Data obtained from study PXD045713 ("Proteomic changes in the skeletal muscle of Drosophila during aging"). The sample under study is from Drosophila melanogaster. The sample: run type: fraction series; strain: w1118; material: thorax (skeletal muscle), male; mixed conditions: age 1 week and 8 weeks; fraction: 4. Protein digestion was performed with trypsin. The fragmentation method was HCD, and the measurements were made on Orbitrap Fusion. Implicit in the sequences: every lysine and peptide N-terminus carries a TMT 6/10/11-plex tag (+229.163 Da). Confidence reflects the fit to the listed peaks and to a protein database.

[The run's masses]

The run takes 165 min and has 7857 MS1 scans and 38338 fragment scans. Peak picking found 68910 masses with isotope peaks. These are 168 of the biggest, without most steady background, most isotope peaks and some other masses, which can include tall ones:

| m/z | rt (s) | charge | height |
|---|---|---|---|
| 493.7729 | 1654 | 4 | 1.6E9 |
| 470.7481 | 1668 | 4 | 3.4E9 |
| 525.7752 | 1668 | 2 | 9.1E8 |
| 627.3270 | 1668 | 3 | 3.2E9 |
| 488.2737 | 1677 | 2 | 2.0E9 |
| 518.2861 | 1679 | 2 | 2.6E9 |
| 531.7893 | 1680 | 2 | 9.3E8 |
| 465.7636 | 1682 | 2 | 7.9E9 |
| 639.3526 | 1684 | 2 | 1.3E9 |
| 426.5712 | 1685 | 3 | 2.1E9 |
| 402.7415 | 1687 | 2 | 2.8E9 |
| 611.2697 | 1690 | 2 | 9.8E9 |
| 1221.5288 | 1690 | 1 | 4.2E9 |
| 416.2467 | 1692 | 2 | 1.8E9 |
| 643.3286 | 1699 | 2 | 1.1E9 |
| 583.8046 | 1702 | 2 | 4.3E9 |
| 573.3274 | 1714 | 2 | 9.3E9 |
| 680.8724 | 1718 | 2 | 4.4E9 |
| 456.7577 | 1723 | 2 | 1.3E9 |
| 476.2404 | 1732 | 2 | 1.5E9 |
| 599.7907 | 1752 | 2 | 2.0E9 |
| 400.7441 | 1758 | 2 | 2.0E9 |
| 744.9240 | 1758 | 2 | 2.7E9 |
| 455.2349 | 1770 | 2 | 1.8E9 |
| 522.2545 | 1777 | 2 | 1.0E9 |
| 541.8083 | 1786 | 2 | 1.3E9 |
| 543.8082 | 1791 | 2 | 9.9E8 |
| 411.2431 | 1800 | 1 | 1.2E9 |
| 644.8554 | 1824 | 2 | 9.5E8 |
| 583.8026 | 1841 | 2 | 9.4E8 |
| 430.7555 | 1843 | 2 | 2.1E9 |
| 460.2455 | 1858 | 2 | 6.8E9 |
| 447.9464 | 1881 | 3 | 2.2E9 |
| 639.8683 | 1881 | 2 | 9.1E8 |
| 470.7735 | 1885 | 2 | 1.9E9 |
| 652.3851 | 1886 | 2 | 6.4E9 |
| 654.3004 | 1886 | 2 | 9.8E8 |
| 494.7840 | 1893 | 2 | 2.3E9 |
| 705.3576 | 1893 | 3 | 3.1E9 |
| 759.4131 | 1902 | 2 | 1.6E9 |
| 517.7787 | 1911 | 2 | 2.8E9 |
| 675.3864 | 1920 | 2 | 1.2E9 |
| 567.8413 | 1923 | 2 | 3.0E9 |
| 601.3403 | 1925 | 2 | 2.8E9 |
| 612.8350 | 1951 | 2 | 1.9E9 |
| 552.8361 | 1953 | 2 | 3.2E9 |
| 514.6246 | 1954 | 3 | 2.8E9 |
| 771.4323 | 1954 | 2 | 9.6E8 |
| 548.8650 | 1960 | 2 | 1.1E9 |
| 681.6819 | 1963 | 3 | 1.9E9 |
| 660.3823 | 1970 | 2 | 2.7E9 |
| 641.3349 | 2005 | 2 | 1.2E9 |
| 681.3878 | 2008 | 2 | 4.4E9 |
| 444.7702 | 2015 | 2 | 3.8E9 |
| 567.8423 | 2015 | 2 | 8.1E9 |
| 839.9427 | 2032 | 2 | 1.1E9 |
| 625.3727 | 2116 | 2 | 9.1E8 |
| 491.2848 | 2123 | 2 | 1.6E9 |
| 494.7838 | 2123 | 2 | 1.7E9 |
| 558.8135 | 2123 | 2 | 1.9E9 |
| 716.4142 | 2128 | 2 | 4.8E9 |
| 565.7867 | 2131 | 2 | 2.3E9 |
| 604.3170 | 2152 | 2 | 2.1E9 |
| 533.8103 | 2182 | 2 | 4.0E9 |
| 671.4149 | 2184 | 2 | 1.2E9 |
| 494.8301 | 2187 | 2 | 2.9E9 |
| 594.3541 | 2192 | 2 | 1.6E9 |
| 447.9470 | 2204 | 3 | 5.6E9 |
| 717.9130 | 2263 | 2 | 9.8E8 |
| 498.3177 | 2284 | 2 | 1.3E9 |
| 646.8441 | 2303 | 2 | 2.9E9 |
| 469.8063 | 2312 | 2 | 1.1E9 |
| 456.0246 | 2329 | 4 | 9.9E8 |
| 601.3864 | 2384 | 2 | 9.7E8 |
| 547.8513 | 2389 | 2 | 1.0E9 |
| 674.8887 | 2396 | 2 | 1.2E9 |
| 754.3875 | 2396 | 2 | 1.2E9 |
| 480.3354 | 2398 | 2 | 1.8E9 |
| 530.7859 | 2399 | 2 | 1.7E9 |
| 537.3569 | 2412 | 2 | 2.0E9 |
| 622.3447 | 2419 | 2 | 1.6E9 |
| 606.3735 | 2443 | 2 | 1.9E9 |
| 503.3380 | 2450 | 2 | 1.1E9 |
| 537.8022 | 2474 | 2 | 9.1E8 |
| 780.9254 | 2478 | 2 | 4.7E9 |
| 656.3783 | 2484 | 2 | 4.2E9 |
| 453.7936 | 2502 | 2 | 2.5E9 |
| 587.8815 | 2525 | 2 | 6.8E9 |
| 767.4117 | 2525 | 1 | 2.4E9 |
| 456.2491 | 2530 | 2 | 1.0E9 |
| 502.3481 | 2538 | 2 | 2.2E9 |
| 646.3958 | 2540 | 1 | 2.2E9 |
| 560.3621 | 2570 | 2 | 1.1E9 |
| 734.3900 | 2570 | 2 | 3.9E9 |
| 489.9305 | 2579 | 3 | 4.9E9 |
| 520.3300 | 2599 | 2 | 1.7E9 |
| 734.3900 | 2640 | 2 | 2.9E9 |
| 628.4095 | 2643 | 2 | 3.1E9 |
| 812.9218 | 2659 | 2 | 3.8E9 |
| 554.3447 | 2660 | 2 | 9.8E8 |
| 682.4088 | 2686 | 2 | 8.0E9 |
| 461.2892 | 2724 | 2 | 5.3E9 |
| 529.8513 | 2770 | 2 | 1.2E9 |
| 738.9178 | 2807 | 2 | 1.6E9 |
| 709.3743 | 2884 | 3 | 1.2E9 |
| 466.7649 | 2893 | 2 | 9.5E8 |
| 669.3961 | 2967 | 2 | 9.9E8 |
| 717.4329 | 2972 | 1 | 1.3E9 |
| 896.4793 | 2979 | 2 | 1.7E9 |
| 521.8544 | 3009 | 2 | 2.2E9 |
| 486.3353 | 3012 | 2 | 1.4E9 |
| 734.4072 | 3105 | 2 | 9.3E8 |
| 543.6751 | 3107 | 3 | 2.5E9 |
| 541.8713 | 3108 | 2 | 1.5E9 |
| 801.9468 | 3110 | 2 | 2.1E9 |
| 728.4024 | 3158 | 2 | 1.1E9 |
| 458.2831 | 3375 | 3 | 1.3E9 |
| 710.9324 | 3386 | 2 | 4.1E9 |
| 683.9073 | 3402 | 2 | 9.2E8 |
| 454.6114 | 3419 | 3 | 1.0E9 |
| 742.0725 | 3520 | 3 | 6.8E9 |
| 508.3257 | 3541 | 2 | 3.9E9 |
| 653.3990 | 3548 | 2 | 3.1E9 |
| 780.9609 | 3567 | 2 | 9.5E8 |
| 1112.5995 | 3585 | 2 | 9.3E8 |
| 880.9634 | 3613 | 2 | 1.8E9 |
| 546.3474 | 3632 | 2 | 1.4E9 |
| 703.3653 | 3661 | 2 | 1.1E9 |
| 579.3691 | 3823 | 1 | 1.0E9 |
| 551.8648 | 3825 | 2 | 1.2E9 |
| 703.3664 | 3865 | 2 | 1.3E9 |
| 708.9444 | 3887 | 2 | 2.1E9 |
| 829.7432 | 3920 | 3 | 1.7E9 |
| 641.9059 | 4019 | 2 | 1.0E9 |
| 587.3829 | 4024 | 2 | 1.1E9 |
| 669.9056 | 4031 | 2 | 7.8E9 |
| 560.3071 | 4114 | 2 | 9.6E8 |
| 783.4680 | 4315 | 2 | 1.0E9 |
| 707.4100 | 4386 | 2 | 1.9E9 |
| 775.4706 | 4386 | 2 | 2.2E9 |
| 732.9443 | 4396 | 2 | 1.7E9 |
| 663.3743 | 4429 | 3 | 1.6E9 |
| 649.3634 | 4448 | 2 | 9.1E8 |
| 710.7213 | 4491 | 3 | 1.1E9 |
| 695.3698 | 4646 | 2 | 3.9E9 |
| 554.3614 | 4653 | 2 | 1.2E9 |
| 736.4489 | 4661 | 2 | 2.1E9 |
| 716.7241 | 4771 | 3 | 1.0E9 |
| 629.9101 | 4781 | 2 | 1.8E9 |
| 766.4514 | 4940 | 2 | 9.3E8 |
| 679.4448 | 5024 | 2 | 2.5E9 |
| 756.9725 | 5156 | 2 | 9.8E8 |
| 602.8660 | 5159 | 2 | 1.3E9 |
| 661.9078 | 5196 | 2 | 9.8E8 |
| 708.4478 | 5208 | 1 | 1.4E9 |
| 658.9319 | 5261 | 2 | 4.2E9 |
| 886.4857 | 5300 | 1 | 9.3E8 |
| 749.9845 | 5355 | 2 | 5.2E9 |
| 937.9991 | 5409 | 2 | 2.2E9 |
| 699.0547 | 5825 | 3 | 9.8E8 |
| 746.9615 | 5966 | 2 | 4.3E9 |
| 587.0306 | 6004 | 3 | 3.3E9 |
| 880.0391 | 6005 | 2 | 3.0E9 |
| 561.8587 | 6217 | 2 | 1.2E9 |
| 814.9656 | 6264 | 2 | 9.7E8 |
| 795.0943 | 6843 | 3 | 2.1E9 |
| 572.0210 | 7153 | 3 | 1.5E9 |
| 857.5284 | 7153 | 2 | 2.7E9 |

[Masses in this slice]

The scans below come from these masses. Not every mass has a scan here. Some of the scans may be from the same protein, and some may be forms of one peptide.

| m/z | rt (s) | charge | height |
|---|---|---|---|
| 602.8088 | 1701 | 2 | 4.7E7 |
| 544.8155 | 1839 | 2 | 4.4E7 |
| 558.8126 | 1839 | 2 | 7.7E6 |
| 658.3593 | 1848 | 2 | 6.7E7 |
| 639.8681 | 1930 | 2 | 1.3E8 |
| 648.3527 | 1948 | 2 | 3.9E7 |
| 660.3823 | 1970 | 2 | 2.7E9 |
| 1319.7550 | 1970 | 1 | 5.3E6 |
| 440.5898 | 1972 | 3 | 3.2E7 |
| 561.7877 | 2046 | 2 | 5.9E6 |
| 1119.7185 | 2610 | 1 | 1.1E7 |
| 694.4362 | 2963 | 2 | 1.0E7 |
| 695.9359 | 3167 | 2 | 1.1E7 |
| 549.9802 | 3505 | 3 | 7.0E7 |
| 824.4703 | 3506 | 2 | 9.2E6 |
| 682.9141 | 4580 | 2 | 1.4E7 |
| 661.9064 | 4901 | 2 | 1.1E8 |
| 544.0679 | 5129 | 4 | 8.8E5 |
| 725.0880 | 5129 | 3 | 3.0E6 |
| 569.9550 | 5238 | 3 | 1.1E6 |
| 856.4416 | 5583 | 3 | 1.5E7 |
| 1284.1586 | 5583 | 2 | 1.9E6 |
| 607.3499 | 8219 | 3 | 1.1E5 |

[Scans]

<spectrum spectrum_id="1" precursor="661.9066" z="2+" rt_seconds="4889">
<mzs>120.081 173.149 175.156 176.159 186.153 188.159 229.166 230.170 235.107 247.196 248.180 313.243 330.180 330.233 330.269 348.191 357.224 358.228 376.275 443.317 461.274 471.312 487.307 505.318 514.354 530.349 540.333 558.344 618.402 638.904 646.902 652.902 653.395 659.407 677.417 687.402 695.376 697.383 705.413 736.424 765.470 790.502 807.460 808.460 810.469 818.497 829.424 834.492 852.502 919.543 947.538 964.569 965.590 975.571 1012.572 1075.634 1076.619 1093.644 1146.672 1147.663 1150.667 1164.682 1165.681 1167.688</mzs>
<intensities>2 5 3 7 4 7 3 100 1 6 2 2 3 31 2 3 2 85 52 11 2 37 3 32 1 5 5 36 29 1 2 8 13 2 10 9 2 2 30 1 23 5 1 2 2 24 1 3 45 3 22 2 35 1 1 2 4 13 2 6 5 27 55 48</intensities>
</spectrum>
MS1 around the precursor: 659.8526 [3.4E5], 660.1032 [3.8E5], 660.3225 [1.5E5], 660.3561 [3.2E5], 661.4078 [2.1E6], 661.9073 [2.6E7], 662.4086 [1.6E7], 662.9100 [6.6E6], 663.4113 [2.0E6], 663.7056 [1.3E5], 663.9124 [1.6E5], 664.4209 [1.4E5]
Peptide call: QLSFLEK
Assignment confidence: 0.99
Lower-ranked matches: none in contention
Source protein: PRL-1 phosphatase (PRL-1, O61722)
Fragment ions: 376.275 y_1+, 505.318 y_2+, 618.402 y_3+, 765.470 y_4+, 852.502 y_5+, 965.590 y_6+, 358.228 b_1+, 471.312 b_2+, 558.344 b_3+, 705.413 b_4+, 818.497 b_5+, 947.538 b_6+, 487.307 y_2-H2O+, 834.492 y_5-H2O+, 540.333 b_3-H2O+, 687.402 b_4-H2O+, 330.233 a_1+, 443.317 a_2+, 530.349 a_3+, 677.417 a_4+, 790.502 a_5+, 919.543 a_6+, 652.902 prec-H2O++, 653.395 prec-NH3++, 235.107 int SF, 330.180 int LSF-H2O, 348.191 int LSF, 461.274 int LSFL, 120.081 imm. F, 230.170 tag ion

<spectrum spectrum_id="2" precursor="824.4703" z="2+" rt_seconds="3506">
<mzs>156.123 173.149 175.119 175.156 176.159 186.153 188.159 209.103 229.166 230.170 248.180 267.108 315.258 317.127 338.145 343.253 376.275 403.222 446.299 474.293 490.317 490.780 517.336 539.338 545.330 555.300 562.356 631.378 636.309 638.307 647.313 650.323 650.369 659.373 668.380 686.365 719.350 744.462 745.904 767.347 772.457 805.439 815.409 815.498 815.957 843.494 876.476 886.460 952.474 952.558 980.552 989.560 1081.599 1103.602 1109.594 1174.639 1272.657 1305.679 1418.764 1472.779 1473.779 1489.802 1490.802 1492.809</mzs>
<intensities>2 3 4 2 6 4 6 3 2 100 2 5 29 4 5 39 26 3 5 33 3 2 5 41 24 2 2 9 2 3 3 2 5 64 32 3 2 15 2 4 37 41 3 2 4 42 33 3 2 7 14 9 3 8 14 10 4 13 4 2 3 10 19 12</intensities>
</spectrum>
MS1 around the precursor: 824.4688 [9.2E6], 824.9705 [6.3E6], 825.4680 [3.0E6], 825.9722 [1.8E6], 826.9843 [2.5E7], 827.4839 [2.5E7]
Peptide call: IMANIAHEYK
Assignment confidence: 0.99
Lower-ranked matches: none in contention
Source protein: Proteasome subunit beta (Prosbeta5, Q9NHX7)
Fragment ions: 376.275 y_1+, 539.338 y_2+, 668.380 y_3+, 805.439 y_4+, 876.476 y_5+, 989.560 y_6+, 1103.602 y_7+, 1174.639 y_8+, 1305.679 y_9+, 343.253 b_1+, 474.293 b_2+, 545.330 b_3+, 659.373 b_4+, 772.457 b_5+, 843.494 b_6+, 980.552 b_7+, 490.780 b_7++, 1109.594 b_8+, 555.300 b_8++, 1272.657 b_9+, 650.369 y_3-H2O+, 315.258 a_1+, 446.299 a_2+, 517.336 a_3+, 631.378 a_4+, 744.462 a_5+, 815.498 a_6+, 952.558 a_7+, 1081.599 a_8+, 815.957 prec-NH3++, 209.103 int AH, 267.108 int HE, 317.127 int MAN, 338.145 int AHE, 230.170 tag ion

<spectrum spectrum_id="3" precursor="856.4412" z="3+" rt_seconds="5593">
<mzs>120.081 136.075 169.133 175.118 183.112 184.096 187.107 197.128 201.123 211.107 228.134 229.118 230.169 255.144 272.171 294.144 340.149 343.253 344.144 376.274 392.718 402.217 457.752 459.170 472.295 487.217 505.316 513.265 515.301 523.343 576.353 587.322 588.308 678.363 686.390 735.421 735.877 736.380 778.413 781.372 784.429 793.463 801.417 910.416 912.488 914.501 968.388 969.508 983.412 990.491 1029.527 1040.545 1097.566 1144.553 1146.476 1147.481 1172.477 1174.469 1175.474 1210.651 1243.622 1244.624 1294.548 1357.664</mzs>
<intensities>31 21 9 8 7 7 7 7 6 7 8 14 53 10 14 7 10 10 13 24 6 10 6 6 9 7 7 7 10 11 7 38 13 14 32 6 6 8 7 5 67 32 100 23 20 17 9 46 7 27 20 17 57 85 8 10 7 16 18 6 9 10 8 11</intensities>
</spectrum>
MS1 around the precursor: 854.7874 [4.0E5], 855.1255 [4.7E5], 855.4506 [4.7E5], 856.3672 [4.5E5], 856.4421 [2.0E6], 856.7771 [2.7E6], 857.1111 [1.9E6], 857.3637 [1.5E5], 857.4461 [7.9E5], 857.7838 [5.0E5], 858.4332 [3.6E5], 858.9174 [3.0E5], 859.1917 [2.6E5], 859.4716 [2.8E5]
Peptide call: LEDVDLDDVNLGAGGAPVTSQPR
Assignment confidence: 0.99
Lower-ranked matches: none in contention
Source protein: DnaJ homolog subfamily C member 5 homolog (Csp, Q03751)
Fragment ions: 175.118 y_1+, 272.171 y_2+, 588.308 y_5+, 784.429 y_7+, 392.718 y_7++, 912.488 y_9+, 969.508 y_10+, 1040.545 y_11+, 1097.566 y_12+, 1210.651 y_13+, 343.253 b_1+, 472.295 b_2+, 587.322 b_3+, 686.390 b_4+, 801.417 b_5+, 914.501 b_6+, 1029.527 b_7+, 1144.553 b_8+, 1243.622 b_9+, 1357.664 b_10+, 255.144 y_2-NH3+, 169.133 int PV-CO, 183.112 int VT-H2O, 197.128 int PV, 201.123 int VT, 228.134 int NL, 229.118 int DL, 344.144 int EDV, 459.170 int EDVD, 513.265 int PVTSQ, 230.169 tag ion, 1244.624 b_9+ 13C

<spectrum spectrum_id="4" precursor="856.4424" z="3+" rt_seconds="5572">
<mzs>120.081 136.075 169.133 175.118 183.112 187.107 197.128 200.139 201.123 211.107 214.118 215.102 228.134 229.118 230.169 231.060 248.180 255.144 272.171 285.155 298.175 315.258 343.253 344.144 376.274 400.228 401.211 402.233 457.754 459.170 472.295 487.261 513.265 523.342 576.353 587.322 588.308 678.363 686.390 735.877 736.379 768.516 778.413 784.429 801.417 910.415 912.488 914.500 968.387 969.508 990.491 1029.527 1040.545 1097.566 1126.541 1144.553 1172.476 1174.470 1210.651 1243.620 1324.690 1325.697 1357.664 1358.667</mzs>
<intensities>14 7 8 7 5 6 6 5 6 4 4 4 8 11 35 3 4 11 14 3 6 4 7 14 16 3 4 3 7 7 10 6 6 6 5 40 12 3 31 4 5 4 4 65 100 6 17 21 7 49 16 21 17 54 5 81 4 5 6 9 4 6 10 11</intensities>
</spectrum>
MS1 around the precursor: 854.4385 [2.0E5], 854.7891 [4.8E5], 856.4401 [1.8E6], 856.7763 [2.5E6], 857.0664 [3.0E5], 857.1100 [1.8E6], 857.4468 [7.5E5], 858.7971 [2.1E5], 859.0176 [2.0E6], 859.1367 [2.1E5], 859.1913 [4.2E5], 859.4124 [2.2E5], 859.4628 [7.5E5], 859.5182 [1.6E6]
Same precursor as scan 3 and at about the same time. The peaks in common include scan 3's y_2+, y_5+, y_7+, y_9+, y_10+, y_11+, y_12+ and y_13+.
Peptide call: LEDVDLDDVNLGAGGAPVTSQPR
Assignment confidence: 0.99
Lower-ranked matches: none in contention
Source protein: DnaJ homolog subfamily C member 5 homolog (Csp, Q03751)
Fragment ions: 175.118 y_1+, 272.171 y_2+, 400.228 y_3+, 487.261 y_4+, 588.308 y_5+, 784.429 y_7+, 912.488 y_9+, 969.508 y_10+, 1040.545 y_11+, 1097.566 y_12+, 1210.651 y_13+, 1324.690 y_14+, 343.253 b_1+, 472.295 b_2+, 587.322 b_3+, 686.390 b_4+, 801.417 b_5+, 914.500 b_6+, 1029.527 b_7+, 1144.553 b_8+, 1243.620 b_9+, 1357.664 b_10+, 255.144 y_2-NH3+, 1126.541 b_8-H2O+, 315.258 a_1+, 169.133 int PV-CO, 183.112 int VT-H2O, 187.107 int DV-CO, 197.128 int PV, 200.139 int NL-CO, 201.123 int VT, 214.118 int VN, 215.102 int DV, 228.134 int NL, 229.118 int DL, 231.060 int DD, 285.155 int NLG, 298.175 int PVT, 344.144 int EDV, 459.170 int EDVD, 513.265 int PVTSQ, 230.169 tag ion, 1325.697 y_14+ 13C, 1358.667 b_10+ 13C

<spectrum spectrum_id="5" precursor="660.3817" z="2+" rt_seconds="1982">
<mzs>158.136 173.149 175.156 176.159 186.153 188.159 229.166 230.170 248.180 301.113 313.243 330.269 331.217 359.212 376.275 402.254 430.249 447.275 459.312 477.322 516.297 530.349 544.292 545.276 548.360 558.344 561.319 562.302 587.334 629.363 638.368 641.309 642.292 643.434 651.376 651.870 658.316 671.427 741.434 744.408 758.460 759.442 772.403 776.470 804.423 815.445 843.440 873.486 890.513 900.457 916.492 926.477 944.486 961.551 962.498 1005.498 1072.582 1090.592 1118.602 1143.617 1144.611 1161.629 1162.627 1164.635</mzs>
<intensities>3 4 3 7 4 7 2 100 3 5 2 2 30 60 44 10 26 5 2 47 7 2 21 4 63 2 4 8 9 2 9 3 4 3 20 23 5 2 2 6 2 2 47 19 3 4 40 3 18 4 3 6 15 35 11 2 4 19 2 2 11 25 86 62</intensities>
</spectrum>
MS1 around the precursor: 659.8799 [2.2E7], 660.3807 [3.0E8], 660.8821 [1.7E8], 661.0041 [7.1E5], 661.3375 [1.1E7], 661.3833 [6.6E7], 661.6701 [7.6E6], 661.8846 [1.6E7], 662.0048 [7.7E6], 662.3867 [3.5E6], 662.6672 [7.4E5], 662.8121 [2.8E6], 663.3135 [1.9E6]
Peptide call: EANDIATK
Assignment confidence: 0.99
Lower-ranked matches: none in contention
Source protein: Succinate--CoA ligase [ADP-forming] subunit beta, mitochondrial (ScsbetaA, Q95U38)
Fragment ions: 376.275 y_1+, 477.322 y_2+, 548.360 y_3+, 776.470 y_5+, 890.513 y_6+, 961.551 y_7+, 359.212 b_1+, 430.249 b_2+, 544.292 b_3+, 772.403 b_5+, 843.440 b_6+, 944.486 b_7+, 459.312 y_2-H2O+, 530.349 y_3-H2O+, 643.434 y_4-H2O+, 758.460 y_5-H2O+, 759.442 y_5-NH3+, 873.486 y_6-NH3+, 641.309 b_4-H2O+, 642.292 b_4-NH3+, 926.477 b_7-H2O+, 331.217 a_1+, 402.254 a_2+, 516.297 a_3+, 744.408 a_5+, 815.445 a_6+, 916.492 a_7+, 651.376 prec-H2O++, 651.870 prec-NH3++, 301.113 int AND, 230.170 tag ion

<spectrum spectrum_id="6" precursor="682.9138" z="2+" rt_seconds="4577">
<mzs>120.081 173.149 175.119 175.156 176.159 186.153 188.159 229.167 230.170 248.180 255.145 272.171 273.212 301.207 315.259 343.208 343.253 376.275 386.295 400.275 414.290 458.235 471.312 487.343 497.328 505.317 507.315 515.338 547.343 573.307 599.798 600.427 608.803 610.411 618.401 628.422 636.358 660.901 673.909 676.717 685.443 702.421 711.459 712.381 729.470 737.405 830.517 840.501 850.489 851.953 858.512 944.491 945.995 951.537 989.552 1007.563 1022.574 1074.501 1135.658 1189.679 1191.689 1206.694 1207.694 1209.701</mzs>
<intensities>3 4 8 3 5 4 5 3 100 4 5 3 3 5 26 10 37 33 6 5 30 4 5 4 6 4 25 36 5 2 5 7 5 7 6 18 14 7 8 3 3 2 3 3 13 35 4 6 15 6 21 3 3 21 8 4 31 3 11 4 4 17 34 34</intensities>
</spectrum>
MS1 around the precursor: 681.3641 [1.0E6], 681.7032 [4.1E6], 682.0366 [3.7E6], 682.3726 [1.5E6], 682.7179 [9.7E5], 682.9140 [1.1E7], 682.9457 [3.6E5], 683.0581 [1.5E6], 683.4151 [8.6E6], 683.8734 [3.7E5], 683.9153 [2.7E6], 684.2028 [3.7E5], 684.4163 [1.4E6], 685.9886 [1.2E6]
Peptide call: LATITEMK
Assignment confidence: 0.99
Lower-ranked matches: none in contention
Source protein: WD repeat-containing protein 26 homolog (CG7611, Q7K0L4)
Fragment ions: 376.275 y_1+, 507.315 y_2+, 636.358 y_3+, 737.405 y_4+, 850.489 y_5+, 951.537 y_6+, 1022.574 y_7+, 343.253 b_1+, 414.290 b_2+, 515.338 b_3+, 628.422 b_4+, 729.470 b_5+, 858.512 b_6+, 989.552 b_7+, 497.328 b_3-H2O+, 610.411 b_4-H2O+, 711.459 b_5-H2O+, 840.501 b_6-H2O+, 315.259 a_1+, 386.295 a_2+, 487.343 a_3+, 600.427 a_4+, 830.517 a_6+, 673.909 prec-H2O++, 230.170 tag ion

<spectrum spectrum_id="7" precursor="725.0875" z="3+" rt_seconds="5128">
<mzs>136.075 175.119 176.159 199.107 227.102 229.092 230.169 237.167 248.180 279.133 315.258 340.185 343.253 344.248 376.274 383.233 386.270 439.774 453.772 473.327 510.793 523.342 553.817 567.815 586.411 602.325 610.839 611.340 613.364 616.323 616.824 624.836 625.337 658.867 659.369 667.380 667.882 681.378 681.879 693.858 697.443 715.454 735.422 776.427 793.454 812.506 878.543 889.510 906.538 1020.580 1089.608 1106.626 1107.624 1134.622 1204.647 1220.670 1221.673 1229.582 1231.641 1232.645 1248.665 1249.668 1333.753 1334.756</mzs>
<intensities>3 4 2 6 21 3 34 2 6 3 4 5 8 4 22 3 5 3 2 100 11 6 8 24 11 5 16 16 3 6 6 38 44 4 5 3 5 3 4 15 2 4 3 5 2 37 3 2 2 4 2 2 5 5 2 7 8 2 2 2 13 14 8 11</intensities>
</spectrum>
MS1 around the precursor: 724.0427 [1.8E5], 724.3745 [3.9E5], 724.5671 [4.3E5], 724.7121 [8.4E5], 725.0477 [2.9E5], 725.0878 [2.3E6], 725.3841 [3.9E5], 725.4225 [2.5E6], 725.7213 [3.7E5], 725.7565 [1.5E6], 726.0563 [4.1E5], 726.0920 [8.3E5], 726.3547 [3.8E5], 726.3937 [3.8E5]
Peptide call: RPFYINNNIPEIPK
Assignment confidence: 0.99
Lower-ranked matches: none in contention
Source protein: GEO08278p1 (Gbp3, Q9VCT2)
Fragment ions: 376.274 y_1+, 473.327 y_2+, 237.167 y_2++, 586.411 y_3+, 715.454 y_4+, 812.506 y_5+, 386.270 b_1+, 793.454 b_4+, 906.538 b_5+, 453.772 b_5++, 1020.580 b_6+, 510.793 b_6++, 1134.622 b_7+, 567.815 b_7++, 1248.665 b_8+, 624.836 b_8++, 681.378 b_9++, 697.443 y_4-H2O+, 613.364 b_3-NH3+, 776.427 b_4-NH3+, 889.510 b_5-NH3+, 1231.641 b_8-NH3+, 616.323 b_8-NH3++, 878.543 a_5+, 1106.626 a_7+, 1220.670 a_8+, 199.107 int PE-CO, 227.102 int PE, 229.092 int NN, 340.185 int IPE, 136.075 imm. Y, 230.169 tag ion, 616.824 b_8-NH3++ 13C, 625.337 b_8++ 13C, 681.879 b_9++ 13C, 1221.673 a_8+ 13C, 1232.645 b_8-NH3+ 13C, 1249.668 b_8+ 13C

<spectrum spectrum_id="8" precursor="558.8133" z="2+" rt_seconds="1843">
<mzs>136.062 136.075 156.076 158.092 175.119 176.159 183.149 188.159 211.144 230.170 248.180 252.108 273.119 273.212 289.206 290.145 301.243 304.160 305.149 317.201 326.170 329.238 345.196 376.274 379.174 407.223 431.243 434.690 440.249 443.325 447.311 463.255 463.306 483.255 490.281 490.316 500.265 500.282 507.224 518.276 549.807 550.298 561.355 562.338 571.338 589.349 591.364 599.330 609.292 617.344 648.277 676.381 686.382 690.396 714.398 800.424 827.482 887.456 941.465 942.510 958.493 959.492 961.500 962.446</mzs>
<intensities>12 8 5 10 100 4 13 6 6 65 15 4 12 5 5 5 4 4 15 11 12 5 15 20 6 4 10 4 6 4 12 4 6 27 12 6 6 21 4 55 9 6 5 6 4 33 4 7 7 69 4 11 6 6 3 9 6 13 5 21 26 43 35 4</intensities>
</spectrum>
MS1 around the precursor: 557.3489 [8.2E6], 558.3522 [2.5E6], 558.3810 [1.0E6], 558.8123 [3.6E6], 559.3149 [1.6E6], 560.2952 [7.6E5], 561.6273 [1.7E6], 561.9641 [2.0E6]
Peptide call: SNSVPIDR
Assignment confidence: 0.99
Lower-ranked matches: none in contention
Source protein: Transforming acidic coiled-coil protein, isoform K (tacc, A0A0B4JD97)
Fragment ions: 175.119 y_1+, 290.145 y_2+, 500.282 y_4+, 686.382 y_6+, 800.424 y_7+, 317.201 b_1+, 431.243 b_2+, 518.276 b_3+, 617.344 b_4+, 714.398 b_5+, 827.482 b_6+, 942.510 b_7+, 158.092 y_1-NH3+, 273.119 y_2-NH3+, 483.255 y_4-NH3+, 500.265 b_3-H2O+, 599.330 b_4-H2O+, 289.206 a_1+, 490.281 a_3+, 589.349 a_4+, 549.807 prec-H2O++, 550.298 prec-NH3++, 183.149 int PI-CO, 211.144 int PI, 326.170 int PID, 230.170 tag ion

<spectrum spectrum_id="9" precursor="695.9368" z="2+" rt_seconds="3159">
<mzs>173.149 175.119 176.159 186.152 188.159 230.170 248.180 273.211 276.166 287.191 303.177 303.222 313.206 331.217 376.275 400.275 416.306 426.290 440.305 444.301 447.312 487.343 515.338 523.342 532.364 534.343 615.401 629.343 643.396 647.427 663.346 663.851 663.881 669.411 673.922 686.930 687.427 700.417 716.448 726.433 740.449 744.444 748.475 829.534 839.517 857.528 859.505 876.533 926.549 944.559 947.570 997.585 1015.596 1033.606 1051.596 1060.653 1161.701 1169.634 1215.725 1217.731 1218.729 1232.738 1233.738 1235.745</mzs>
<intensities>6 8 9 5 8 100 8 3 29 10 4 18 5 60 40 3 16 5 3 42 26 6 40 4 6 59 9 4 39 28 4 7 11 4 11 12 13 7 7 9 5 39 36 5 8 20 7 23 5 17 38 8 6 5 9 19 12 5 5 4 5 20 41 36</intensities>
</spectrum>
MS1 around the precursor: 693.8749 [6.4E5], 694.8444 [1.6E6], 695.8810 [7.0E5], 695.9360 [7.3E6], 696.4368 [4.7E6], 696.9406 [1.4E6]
Peptide call: TIAQTISAK
Assignment confidence: 0.99
Lower-ranked matches: none in contention
Source protein: RE62284p (Ced-12, Q8MS15)
Fragment ions: 376.275 y_1+, 447.312 y_2+, 534.343 y_3+, 647.427 y_4+, 748.475 y_5+, 876.533 y_6+, 947.570 y_7+, 1060.653 y_8+, 331.217 b_1+, 444.301 b_2+, 515.338 b_3+, 643.396 b_4+, 744.444 b_5+, 857.528 b_6+, 944.559 b_7+, 1015.596 b_8+, 859.505 y_6-NH3+, 426.290 b_2-H2O+, 726.433 b_5-H2O+, 839.517 b_6-H2O+, 926.549 b_7-H2O+, 997.585 b_8-H2O+, 303.222 a_1+, 416.306 a_2+, 487.343 a_3+, 615.401 a_4+, 716.448 a_5+, 829.534 a_6+, 686.930 prec-H2O++, 687.427 prec-NH3++, 230.170 tag ion

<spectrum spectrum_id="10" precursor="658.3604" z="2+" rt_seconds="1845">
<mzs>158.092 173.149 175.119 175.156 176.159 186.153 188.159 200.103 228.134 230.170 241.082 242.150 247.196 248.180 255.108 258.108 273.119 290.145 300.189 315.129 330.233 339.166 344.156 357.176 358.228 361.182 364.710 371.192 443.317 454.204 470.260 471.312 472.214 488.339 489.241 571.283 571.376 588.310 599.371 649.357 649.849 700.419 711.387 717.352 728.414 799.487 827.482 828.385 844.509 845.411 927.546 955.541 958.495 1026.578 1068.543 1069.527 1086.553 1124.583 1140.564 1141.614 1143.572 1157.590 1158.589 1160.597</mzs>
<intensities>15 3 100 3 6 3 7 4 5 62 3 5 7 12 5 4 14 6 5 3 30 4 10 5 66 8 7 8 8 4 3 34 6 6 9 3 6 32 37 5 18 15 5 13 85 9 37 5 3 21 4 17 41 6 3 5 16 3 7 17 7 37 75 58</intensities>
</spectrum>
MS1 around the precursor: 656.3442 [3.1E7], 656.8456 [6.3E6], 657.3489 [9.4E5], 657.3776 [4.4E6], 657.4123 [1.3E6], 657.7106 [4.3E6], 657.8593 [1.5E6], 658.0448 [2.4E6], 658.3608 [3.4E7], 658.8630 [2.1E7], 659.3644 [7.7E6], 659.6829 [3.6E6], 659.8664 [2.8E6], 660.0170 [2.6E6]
Peptide call: QLQEVQADR
Assignment confidence: 0.99
Lower-ranked matches: none in contention
Source protein: Transforming acidic coiled-coil protein, isoform K (tacc, A0A0B4JD97)
Fragment ions: 175.119 y_1+, 290.145 y_2+, 361.182 y_3+, 489.241 y_4+, 588.310 y_5+, 717.352 y_6+, 845.411 y_7+, 958.495 y_8+, 358.228 b_1+, 471.312 b_2+, 599.371 b_3+, 728.414 b_4+, 827.482 b_5+, 955.541 b_6+, 1026.578 b_7+, 1141.614 b_8+, 158.092 y_1-NH3+, 273.119 y_2-NH3+, 344.156 y_3-NH3+, 472.214 y_4-NH3+, 571.283 y_5-NH3+, 828.385 y_7-NH3+, 711.387 b_4-NH3+, 1124.583 b_8-NH3+, 330.233 a_1+, 443.317 a_2+, 571.376 a_3+, 700.419 a_4+, 799.487 a_5+, 927.546 a_6+, 649.357 prec-H2O++, 649.849 prec-NH3++, 200.103 int QA, 228.134 int VQ, 242.150 int LQ, 258.108 int QE, 315.129 int QAD, 339.166 int QEV-H2O, 357.176 int QEV, 371.192 int LQE, 470.260 int LQEV, 230.170 tag ion

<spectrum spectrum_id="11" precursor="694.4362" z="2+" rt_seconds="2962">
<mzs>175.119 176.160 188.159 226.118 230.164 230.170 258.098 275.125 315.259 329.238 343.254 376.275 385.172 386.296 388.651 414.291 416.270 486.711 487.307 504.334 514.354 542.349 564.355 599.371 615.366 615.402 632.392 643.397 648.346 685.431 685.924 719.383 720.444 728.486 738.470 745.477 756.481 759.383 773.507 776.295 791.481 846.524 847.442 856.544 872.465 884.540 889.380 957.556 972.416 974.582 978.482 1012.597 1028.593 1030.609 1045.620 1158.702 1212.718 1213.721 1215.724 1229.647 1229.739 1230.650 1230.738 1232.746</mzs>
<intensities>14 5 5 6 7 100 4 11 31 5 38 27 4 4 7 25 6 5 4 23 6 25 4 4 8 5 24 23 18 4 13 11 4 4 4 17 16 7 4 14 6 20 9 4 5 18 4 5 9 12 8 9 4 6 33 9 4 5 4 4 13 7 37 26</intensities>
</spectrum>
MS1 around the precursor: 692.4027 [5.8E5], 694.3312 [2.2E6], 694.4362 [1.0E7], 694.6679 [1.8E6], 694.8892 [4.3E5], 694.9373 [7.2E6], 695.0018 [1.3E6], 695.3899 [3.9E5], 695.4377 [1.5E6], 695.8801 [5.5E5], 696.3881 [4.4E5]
Peptide call: IAQTLQQK
Assignment confidence: 0.99
Lower-ranked matches: none in contention
Source protein: Calcium-transporting ATPase (PMCA, Q59DP9)
Fragment ions: 376.275 y_1+, 504.334 y_2+, 632.392 y_3+, 745.477 y_4+, 846.524 y_5+, 974.582 y_6+, 1045.620 y_7+, 343.254 b_1+, 414.291 b_2+, 542.349 b_3+, 643.397 b_4+, 756.481 b_5+, 884.540 b_6+, 1012.597 b_7+, 487.307 y_2-NH3+, 615.366 y_3-NH3+, 957.556 y_6-NH3+, 1028.593 y_7-NH3+, 738.470 b_5-H2O+, 315.259 a_1+, 386.296 a_2+, 514.354 a_3+, 615.402 a_4+, 728.486 a_5+, 856.544 a_6+, 685.431 prec-H2O++, 685.924 prec-NH3++, 230.170 tag ion

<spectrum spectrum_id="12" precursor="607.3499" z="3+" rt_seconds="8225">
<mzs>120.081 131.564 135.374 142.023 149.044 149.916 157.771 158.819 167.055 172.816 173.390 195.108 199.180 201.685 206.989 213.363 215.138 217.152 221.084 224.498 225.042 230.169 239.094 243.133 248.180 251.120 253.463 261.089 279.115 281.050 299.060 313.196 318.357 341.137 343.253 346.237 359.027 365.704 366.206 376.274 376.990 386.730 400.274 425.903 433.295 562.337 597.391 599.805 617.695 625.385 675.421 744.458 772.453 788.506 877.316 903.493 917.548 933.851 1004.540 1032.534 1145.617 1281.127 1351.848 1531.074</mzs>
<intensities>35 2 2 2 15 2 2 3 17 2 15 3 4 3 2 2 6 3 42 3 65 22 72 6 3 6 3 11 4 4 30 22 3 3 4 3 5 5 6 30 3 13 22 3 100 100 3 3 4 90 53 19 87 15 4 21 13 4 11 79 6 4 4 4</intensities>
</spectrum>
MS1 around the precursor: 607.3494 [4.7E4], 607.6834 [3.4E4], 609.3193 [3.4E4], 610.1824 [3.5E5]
Peptide call: LGPQFMEILEGK
Assignment confidence: 0.99
Lower-ranked matches: none in contention
Source protein: LD13611p (anon-EST:Posey113, Q9W4R9)
Fragment ions: 376.274 y_1+, 433.295 y_2+, 217.152 y_2++, 562.337 y_3+, 675.421 y_4+, 788.506 y_5+, 917.548 y_6+, 343.253 b_1+, 400.274 b_2+, 625.385 b_4+, 772.453 b_5+, 903.493 b_6+, 1032.534 b_7+, 1145.617 b_8+, 597.391 a_4+, 744.458 a_5+, 1004.540 a_7+, 215.138 int EI-CO, 243.133 int EI, 251.120 int FM-CO, 261.089 int ME, 279.115 int FM, 120.081 imm. F, 230.169 tag ion

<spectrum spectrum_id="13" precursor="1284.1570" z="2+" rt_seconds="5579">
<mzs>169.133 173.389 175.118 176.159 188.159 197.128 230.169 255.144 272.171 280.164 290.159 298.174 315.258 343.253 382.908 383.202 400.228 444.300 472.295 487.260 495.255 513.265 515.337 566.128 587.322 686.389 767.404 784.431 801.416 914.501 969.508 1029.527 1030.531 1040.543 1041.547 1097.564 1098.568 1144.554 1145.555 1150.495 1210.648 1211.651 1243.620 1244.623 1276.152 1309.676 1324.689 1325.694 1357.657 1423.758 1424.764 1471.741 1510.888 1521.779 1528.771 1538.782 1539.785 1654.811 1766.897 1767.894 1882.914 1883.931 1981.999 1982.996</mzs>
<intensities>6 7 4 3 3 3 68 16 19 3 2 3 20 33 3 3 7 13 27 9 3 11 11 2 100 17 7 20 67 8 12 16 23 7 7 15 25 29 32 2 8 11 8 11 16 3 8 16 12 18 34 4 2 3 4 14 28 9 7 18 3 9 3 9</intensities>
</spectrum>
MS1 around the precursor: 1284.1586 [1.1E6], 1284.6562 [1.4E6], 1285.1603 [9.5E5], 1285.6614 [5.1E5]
Same neutral mass as scan 3, in a different charge state and at about the same time. The peaks in common include scan 3's b_10+, y_1+, y_2+, y_7+, y_10+, y_11+, y_12+ and y_13+.
Peptide call: LEDVDLDDVNLGAGGAPVTSQPR
Assignment confidence: 0.99
Lower-ranked matches: none in contention
Source protein: DnaJ homolog subfamily C member 5 homolog (Csp, Q03751)
Fragment ions: 175.118 y_1+, 272.171 y_2+, 400.228 y_3+, 487.260 y_4+, 784.431 y_7+, 969.508 y_10+, 1040.543 y_11+, 1097.564 y_12+, 1210.648 y_13+, 1324.689 y_14+, 1423.758 y_15+, 1538.782 y_16+, 1766.897 y_18+, 343.253 b_1+, 472.295 b_2+, 587.322 b_3+, 686.389 b_4+, 801.416 b_5+, 914.501 b_6+, 1029.527 b_7+, 1144.554 b_8+, 1243.620 b_9+, 1357.657 b_10+, 255.144 y_2-NH3+, 383.202 y_3-NH3+, 767.404 y_7-NH3+, 315.258 a_1+, 444.300 a_2+, 169.133 int PV-CO, 197.128 int PV, 280.164 int PVT-H2O, 298.174 int PVT, 513.265 int PVTSQ, 230.169 tag ion, 1041.547 y_11+ 13C, 1145.555 b_8+ 13C, 1211.651 y_13+ 13C, 1244.623 b_9+ 13C

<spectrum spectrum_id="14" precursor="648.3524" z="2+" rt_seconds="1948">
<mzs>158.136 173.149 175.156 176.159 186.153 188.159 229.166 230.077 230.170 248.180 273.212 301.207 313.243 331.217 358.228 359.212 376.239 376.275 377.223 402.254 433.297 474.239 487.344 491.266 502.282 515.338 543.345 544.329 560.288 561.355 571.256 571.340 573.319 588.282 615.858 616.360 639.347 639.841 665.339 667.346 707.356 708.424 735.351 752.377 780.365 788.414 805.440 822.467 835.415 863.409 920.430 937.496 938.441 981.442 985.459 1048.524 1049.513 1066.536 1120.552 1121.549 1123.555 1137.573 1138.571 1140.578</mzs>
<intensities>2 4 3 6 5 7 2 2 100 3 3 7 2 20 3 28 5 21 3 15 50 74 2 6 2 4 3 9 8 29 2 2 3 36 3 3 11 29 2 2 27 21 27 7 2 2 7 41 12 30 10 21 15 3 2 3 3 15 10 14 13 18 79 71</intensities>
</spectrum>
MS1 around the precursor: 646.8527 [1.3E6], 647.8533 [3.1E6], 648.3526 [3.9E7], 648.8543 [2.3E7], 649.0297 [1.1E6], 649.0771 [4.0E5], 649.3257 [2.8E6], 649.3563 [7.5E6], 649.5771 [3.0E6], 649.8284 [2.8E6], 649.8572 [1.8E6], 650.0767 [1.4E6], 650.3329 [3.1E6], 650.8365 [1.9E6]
Peptide call: EDNFQGK
Assignment confidence: 0.99
Lower-ranked matches: none in contention
Source protein: LD13611p (anon-EST:Posey113, Q9W4R9)
Fragment ions: 376.275 y_1+, 433.297 y_2+, 561.355 y_3+, 708.424 y_4+, 822.467 y_5+, 937.496 y_6+, 359.212 b_1+, 474.239 b_2+, 588.282 b_3+, 735.351 b_4+, 863.409 b_5+, 920.430 b_6+, 543.345 y_3-H2O+, 544.329 y_3-NH3+, 805.440 y_5-NH3+, 571.256 b_3-NH3+, 331.217 a_1+, 560.288 a_3+, 707.356 a_4+, 835.415 a_5+, 639.347 prec-H2O++, 639.841 prec-NH3++, 230.077 int DN, 230.170 tag ion

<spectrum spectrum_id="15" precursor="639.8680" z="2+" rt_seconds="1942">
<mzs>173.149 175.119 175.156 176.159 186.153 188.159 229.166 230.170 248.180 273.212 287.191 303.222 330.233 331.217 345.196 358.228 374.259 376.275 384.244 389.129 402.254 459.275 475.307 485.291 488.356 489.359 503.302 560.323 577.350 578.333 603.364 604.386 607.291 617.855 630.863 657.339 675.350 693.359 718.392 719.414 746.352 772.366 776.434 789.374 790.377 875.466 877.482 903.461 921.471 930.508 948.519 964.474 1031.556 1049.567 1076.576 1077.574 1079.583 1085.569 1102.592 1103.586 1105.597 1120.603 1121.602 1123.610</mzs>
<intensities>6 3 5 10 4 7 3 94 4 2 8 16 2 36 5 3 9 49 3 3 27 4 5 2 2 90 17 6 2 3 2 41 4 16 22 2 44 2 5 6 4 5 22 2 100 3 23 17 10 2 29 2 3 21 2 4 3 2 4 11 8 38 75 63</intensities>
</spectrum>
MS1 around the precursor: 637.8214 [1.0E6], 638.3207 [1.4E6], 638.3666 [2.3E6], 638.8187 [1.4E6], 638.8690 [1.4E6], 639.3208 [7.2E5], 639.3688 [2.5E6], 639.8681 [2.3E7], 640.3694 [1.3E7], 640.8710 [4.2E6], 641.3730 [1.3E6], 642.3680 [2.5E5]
Peptide call: TATGDDIK
Assignment confidence: 0.99
Lower-ranked matches: none in contention
Source protein: DnaJ homolog subfamily C member 5 homolog (Csp, Q03751)
Fragment ions: 376.275 y_1+, 489.359 y_2+, 604.386 y_3+, 719.414 y_4+, 776.434 y_5+, 877.482 y_6+, 948.519 y_7+, 331.217 b_1+, 402.254 b_2+, 503.302 b_3+, 560.323 b_4+, 675.350 b_5+, 790.377 b_6+, 903.461 b_7+, 930.508 y_7-H2O+, 384.244 b_2-H2O+, 485.291 b_3-H2O+, 657.339 b_5-H2O+, 772.366 b_6-H2O+, 303.222 a_1+, 374.259 a_2+, 475.307 a_3+, 875.466 a_7+, 630.863 prec-H2O++, 389.129 int TGDD, 230.170 tag ion

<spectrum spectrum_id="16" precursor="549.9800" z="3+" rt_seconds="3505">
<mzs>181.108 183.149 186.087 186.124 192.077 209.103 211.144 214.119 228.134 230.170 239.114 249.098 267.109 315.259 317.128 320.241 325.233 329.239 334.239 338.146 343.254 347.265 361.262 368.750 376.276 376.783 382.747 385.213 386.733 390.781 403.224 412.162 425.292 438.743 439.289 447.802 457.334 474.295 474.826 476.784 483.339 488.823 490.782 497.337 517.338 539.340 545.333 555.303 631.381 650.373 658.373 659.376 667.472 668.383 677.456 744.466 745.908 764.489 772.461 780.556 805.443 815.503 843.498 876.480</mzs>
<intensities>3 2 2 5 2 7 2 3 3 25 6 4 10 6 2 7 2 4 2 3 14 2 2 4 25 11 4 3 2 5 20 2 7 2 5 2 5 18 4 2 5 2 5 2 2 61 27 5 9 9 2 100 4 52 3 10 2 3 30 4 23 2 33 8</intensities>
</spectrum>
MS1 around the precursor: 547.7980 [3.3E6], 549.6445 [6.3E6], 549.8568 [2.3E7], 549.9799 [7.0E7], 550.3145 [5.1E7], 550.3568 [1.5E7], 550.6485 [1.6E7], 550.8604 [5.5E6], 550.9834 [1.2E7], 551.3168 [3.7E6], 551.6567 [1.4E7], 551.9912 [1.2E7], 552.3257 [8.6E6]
The same neutral mass as scan 2, at another charge and at about the same time. The peaks in common include that scan's b_6+, b_7++, b_8++, y_1+, y_2+, y_3+, y_4+ and y_5+.
Peptide call: IMANIAHEYK
Assignment confidence: 0.99
Lower-ranked matches: none in contention
Source protein: Proteasome subunit beta (Prosbeta5, Q9NHX7)
Fragment ions: 376.276 y_1+, 539.340 y_2+, 668.383 y_3+, 805.443 y_4+, 403.224 y_4++, 876.480 y_5+, 438.743 y_5++, 343.254 b_1+, 474.295 b_2+, 545.333 b_3+, 659.376 b_4+, 772.461 b_5+, 843.498 b_6+, 490.782 b_7++, 555.303 b_8++, 650.373 y_3-H2O+, 315.259 a_1+, 517.338 a_3+, 631.381 a_4+, 744.466 a_5+, 815.503 a_6+, 181.108 int AH-CO, 186.087 int AN, 209.103 int AH, 228.134 int NI, 239.114 int HE-CO, 249.098 int HE-H2O, 267.109 int HE, 317.128 int MAN, 338.146 int AHE, 230.170 tag ion

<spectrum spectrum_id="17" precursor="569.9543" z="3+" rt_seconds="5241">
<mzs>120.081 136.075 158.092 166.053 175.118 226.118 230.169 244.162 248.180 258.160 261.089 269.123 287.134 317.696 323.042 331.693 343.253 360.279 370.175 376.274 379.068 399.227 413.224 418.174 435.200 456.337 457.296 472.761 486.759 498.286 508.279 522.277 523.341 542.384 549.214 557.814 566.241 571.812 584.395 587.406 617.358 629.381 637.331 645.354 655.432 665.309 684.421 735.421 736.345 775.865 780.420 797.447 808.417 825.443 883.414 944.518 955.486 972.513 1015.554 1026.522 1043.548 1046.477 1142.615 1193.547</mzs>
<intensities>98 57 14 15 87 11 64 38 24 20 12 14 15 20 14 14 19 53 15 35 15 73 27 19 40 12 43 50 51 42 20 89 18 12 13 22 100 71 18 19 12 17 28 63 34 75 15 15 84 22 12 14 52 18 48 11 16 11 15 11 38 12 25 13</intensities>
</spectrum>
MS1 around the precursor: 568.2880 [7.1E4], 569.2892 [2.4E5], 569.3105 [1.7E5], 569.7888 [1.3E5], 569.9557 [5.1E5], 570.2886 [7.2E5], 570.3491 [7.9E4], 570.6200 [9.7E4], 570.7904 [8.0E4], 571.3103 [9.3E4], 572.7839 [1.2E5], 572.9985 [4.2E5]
Peptide call: REFYFAVMMER
Assignment confidence: 0.99
Lower-ranked matches: none in contention
Source protein: Succinate--CoA ligase [ADP-forming] subunit beta, mitochondrial (ScsbetaA, Q95U38)
Fragment ions: 175.118 y_1+, 435.200 y_3+, 566.241 y_4+, 665.309 y_5+, 736.345 y_6+, 883.414 y_7+, 1046.477 y_8+, 1193.547 y_9+, 258.160 b_2++, 331.693 b_3++, 825.443 b_4+, 413.224 b_4++, 972.513 b_5+, 486.759 b_5++, 1043.548 b_6+, 522.277 b_6++, 1142.615 b_7+, 571.812 b_7++, 637.331 b_8++, 158.092 y_1-NH3+, 287.134 y_2-NH3+, 418.174 y_3-NH3+, 549.214 y_4-NH3+, 498.286 b_2-NH3+, 645.354 b_3-NH3+, 808.417 b_4-NH3+, 955.486 b_5-NH3+, 1026.522 b_6-NH3+, 797.447 a_4+, 944.518 a_5+, 1015.554 a_6+, 261.089 int ME, 120.081 imm. F, 136.075 imm. Y, 230.169 tag ion

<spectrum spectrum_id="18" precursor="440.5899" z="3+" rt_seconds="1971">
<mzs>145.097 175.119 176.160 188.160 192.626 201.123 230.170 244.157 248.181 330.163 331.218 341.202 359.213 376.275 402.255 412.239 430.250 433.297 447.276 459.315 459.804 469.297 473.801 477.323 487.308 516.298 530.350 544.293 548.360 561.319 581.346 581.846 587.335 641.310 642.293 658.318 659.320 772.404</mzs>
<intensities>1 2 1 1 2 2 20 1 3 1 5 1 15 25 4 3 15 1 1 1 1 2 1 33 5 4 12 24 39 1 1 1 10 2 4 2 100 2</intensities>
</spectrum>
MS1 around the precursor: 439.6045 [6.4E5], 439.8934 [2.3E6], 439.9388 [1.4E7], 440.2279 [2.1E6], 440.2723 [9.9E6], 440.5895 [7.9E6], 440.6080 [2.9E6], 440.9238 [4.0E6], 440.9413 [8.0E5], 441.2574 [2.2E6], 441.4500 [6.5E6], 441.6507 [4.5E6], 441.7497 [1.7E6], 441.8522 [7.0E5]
The same neutral mass as scan 5, at another charge and at about the same time. Recurring here: scan 5's b_1+, b_2+, b_3+, b_5+, y_1+, y_2+ and y_3+.
Peptide call: EANDIATK
Assignment confidence: 0.99
Lower-ranked matches: none in contention
Source protein: Succinate--CoA ligase [ADP-forming] subunit beta, mitochondrial (ScsbetaA, Q95U38)
Fragment ions: 376.275 y_1+, 477.323 y_2+, 548.360 y_3+, 359.213 b_1+, 430.250 b_2+, 544.293 b_3+, 659.320 b_4+, 772.404 b_5+, 459.315 y_2-H2O+, 530.350 y_3-H2O+, 412.239 b_2-H2O+, 641.310 b_4-H2O+, 642.293 b_4-NH3+, 331.218 a_1+, 402.255 a_2+, 516.298 a_3+, 230.170 tag ion

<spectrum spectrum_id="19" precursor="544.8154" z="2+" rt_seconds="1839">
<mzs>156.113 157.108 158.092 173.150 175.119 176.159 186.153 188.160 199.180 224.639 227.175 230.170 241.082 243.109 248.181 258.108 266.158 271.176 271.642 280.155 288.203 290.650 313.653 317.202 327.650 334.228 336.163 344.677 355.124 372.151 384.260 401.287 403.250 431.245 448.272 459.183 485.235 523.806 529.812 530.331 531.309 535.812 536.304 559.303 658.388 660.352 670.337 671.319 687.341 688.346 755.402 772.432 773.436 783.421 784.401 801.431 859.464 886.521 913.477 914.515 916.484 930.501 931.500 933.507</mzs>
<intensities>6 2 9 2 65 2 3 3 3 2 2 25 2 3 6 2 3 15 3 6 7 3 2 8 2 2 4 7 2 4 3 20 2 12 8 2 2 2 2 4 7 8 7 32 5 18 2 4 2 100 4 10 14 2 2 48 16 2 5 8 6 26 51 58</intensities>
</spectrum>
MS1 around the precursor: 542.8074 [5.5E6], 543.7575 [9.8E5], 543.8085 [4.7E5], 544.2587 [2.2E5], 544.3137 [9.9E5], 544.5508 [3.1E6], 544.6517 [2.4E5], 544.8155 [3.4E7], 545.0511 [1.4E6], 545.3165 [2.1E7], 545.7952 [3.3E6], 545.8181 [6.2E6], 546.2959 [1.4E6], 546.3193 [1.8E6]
Peptide call: SNQEIIR
Assignment confidence: 0.99
Lower-ranked matches: none in contention
Source protein: WD repeat-containing protein 26 homolog (CG7611, Q7K0L4)
Fragment ions: 175.119 y_1+, 288.203 y_2+, 401.287 y_3+, 530.331 y_4+, 658.388 y_5+, 772.432 y_6+, 317.202 b_1+, 431.245 b_2+, 559.303 b_3+, 688.346 b_4+, 801.431 b_5+, 914.515 b_6+, 157.108 y_1-H2O+, 158.092 y_1-NH3+, 271.176 y_2-NH3+, 384.260 y_3-NH3+, 755.402 y_6-NH3+, 670.337 b_4-H2O+, 671.319 b_4-NH3+, 783.421 b_5-H2O+, 784.401 b_5-NH3+, 403.250 a_2+, 531.309 a_3+, 660.352 a_4+, 773.436 a_5+, 886.521 a_6+, 535.812 prec-H2O++, 536.304 prec-NH3++, 199.180 int II-CO, 227.175 int II, 243.109 int NQ, 258.108 int QE, 372.151 int NQE, 485.235 int NQEI, 230.170 tag ion

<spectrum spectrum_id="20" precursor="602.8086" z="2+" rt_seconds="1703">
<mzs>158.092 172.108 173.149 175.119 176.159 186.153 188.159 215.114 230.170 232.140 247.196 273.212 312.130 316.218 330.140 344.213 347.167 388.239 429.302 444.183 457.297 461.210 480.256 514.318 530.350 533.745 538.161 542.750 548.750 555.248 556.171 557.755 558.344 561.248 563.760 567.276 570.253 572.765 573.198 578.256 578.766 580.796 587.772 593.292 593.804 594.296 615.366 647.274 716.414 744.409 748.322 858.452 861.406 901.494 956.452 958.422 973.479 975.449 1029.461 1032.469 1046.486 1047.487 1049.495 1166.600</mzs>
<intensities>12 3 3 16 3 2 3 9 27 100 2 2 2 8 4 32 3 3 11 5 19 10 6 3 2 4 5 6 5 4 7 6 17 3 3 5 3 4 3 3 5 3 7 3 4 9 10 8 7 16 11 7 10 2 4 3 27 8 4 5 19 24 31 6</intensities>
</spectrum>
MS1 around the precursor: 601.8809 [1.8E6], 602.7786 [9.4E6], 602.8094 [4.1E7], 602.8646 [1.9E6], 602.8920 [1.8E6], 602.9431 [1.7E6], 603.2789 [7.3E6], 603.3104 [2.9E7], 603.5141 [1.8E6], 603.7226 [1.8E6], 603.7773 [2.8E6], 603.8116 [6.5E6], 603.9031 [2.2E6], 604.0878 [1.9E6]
Peptide call: NLTGENDGR
Assignment confidence: 0.99
Lower-ranked matches: none in contention
Source protein: Calcium-transporting ATPase (PMCA, Q59DP9)
Fragment ions: 175.119 y_1+, 232.140 y_2+, 347.167 y_3+, 461.210 y_4+, 647.274 y_6+, 748.322 y_7+, 861.406 y_8+, 344.213 b_1+, 457.297 b_2+, 558.344 b_3+, 615.366 b_4+, 744.409 b_5+, 858.452 b_6+, 973.479 b_7+, 158.092 y_1-NH3+, 215.114 y_2-NH3+, 330.140 y_3-NH3+, 444.183 y_4-NH3+, 956.452 b_7-NH3+, 316.218 a_1+, 429.302 a_2+, 530.350 a_3+, 716.414 a_5+, 593.804 prec-H2O++, 594.296 prec-NH3++, 230.170 tag ion

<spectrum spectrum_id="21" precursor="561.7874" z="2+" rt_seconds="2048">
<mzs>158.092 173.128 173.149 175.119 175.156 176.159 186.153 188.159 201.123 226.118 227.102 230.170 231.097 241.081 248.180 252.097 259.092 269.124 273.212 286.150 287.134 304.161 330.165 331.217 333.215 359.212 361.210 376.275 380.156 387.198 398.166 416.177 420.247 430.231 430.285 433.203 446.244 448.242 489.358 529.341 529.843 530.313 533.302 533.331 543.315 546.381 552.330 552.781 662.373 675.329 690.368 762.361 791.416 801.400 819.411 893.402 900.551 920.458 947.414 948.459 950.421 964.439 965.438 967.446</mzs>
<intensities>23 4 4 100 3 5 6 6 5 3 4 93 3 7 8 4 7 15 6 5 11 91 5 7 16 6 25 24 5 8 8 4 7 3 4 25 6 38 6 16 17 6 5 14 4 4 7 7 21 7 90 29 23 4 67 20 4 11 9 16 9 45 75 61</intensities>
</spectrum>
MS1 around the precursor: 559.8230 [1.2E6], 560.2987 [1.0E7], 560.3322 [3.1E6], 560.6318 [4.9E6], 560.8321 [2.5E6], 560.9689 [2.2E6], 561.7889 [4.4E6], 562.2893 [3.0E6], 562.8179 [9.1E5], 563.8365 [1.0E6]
Peptide call: MSLEEER
Assignment confidence: 0.75
Lower-ranked matches: none in contention
Source protein: Nuclear factor I, isoform B (NfI, Q86P06), if the peptide is right
Fragment ions: 175.119 y_1+, 304.161 y_2+, 433.203 y_3+, 675.329 y_5+, 762.361 y_6+, 361.210 b_1+, 448.242 b_2+, 690.368 b_4+, 819.411 b_5+, 948.459 b_6+, 158.092 y_1-NH3+, 286.150 y_2-H2O+, 287.134 y_2-NH3+, 416.177 y_3-NH3+, 430.231 b_2-H2O+, 543.315 b_3-H2O+, 801.400 b_5-H2O+, 333.215 a_1+, 420.247 a_2+, 533.331 a_3+, 662.373 a_4+, 791.416 a_5+, 920.458 a_6+, 552.781 prec-H2O++, 173.128 int SL-CO, 201.123 int SL, 231.097 int EE-CO, 241.081 int EE-H2O, 259.092 int EE, 330.165 int SLE, 230.170 tag ion

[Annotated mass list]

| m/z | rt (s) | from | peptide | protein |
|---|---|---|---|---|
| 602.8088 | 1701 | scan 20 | NLTGENDGR | PMCA |
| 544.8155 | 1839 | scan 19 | SNQEIIR | CG7611 |
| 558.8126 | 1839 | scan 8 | SNSVPIDR | tacc |
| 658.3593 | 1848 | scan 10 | QLQEVQADR | tacc |
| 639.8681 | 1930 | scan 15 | TATGDDIK | Csp |
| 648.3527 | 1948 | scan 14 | EDNFQGK | anon-EST:Posey113 |
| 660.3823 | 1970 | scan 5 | EANDIATK | ScsbetaA |
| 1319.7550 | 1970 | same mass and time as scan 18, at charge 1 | EANDIATK | ScsbetaA |
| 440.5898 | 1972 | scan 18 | EANDIATK | ScsbetaA |
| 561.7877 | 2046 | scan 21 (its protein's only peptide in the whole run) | MSLEEER (uncertain) | NfI, if the peptide is right (rests on one peptide) |
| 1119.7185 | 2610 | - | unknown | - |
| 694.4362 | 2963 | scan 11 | IAQTLQQK | PMCA |
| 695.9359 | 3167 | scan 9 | TIAQTISAK | Ced-12 |
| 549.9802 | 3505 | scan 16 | IMANIAHEYK | Prosbeta5 |
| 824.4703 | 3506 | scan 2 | IMANIAHEYK | Prosbeta5 |
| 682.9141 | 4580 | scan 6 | LATITEMK | CG7611 |
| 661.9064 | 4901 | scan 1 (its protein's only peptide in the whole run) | QLSFLEK | PRL-1 (rests on one peptide) |
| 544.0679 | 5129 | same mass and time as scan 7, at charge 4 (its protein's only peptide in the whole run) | RPFYINNNIPEIPK | Gbp3 (rests on one peptide) |
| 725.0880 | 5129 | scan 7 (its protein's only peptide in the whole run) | RPFYINNNIPEIPK | Gbp3 (rests on one peptide) |
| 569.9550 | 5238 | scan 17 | REFYFAVMMER | ScsbetaA |
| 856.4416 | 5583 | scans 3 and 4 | LEDVDLDDVNLGAGGAPVTSQPR | Csp |
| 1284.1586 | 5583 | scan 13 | LEDVDLDDVNLGAGGAPVTSQPR | Csp |
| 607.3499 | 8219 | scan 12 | LGPQFMEILEGK | anon-EST:Posey113 |

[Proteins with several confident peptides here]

- Scans 3, 4, 13 and 15: 2 peptides of DnaJ homolog subfamily C member 5 homolog (Csp, Q03751). These scans cover residues 27-34 and 174-196 of its 249 residues.
- Scans 5, 17 and 18: 2 peptides of Succinate--CoA ligase [ADP-forming] subunit beta, mitochondrial (ScsbetaA, Q95U38). These scans cover residues 67-74 and 150-160 of its 503 residues.
- Scans 6 and 19: 2 peptides of WD repeat-containing protein 26 homolog (CG7611, Q7K0L4). These scans cover residues 96-102 and 164-171 of its 630 residues.
- Scans 8 and 10: 2 peptides of Transforming acidic coiled-coil protein, isoform K (tacc, A0A0B4JD97). These scans cover residues 986-993 and 1181-1189 of its 1322 residues.
- Scans 11 and 20: 2 peptides of Calcium-transporting ATPase (PMCA, Q59DP9). These scans cover residues 293-301 and 1230-1237 of its 1255 residues.
- Scans 12 and 14: 2 peptides of LD13611p (anon-EST:Posey113, Q9W4R9). These scans cover residues 376-387 and 392-398 of its 436 residues.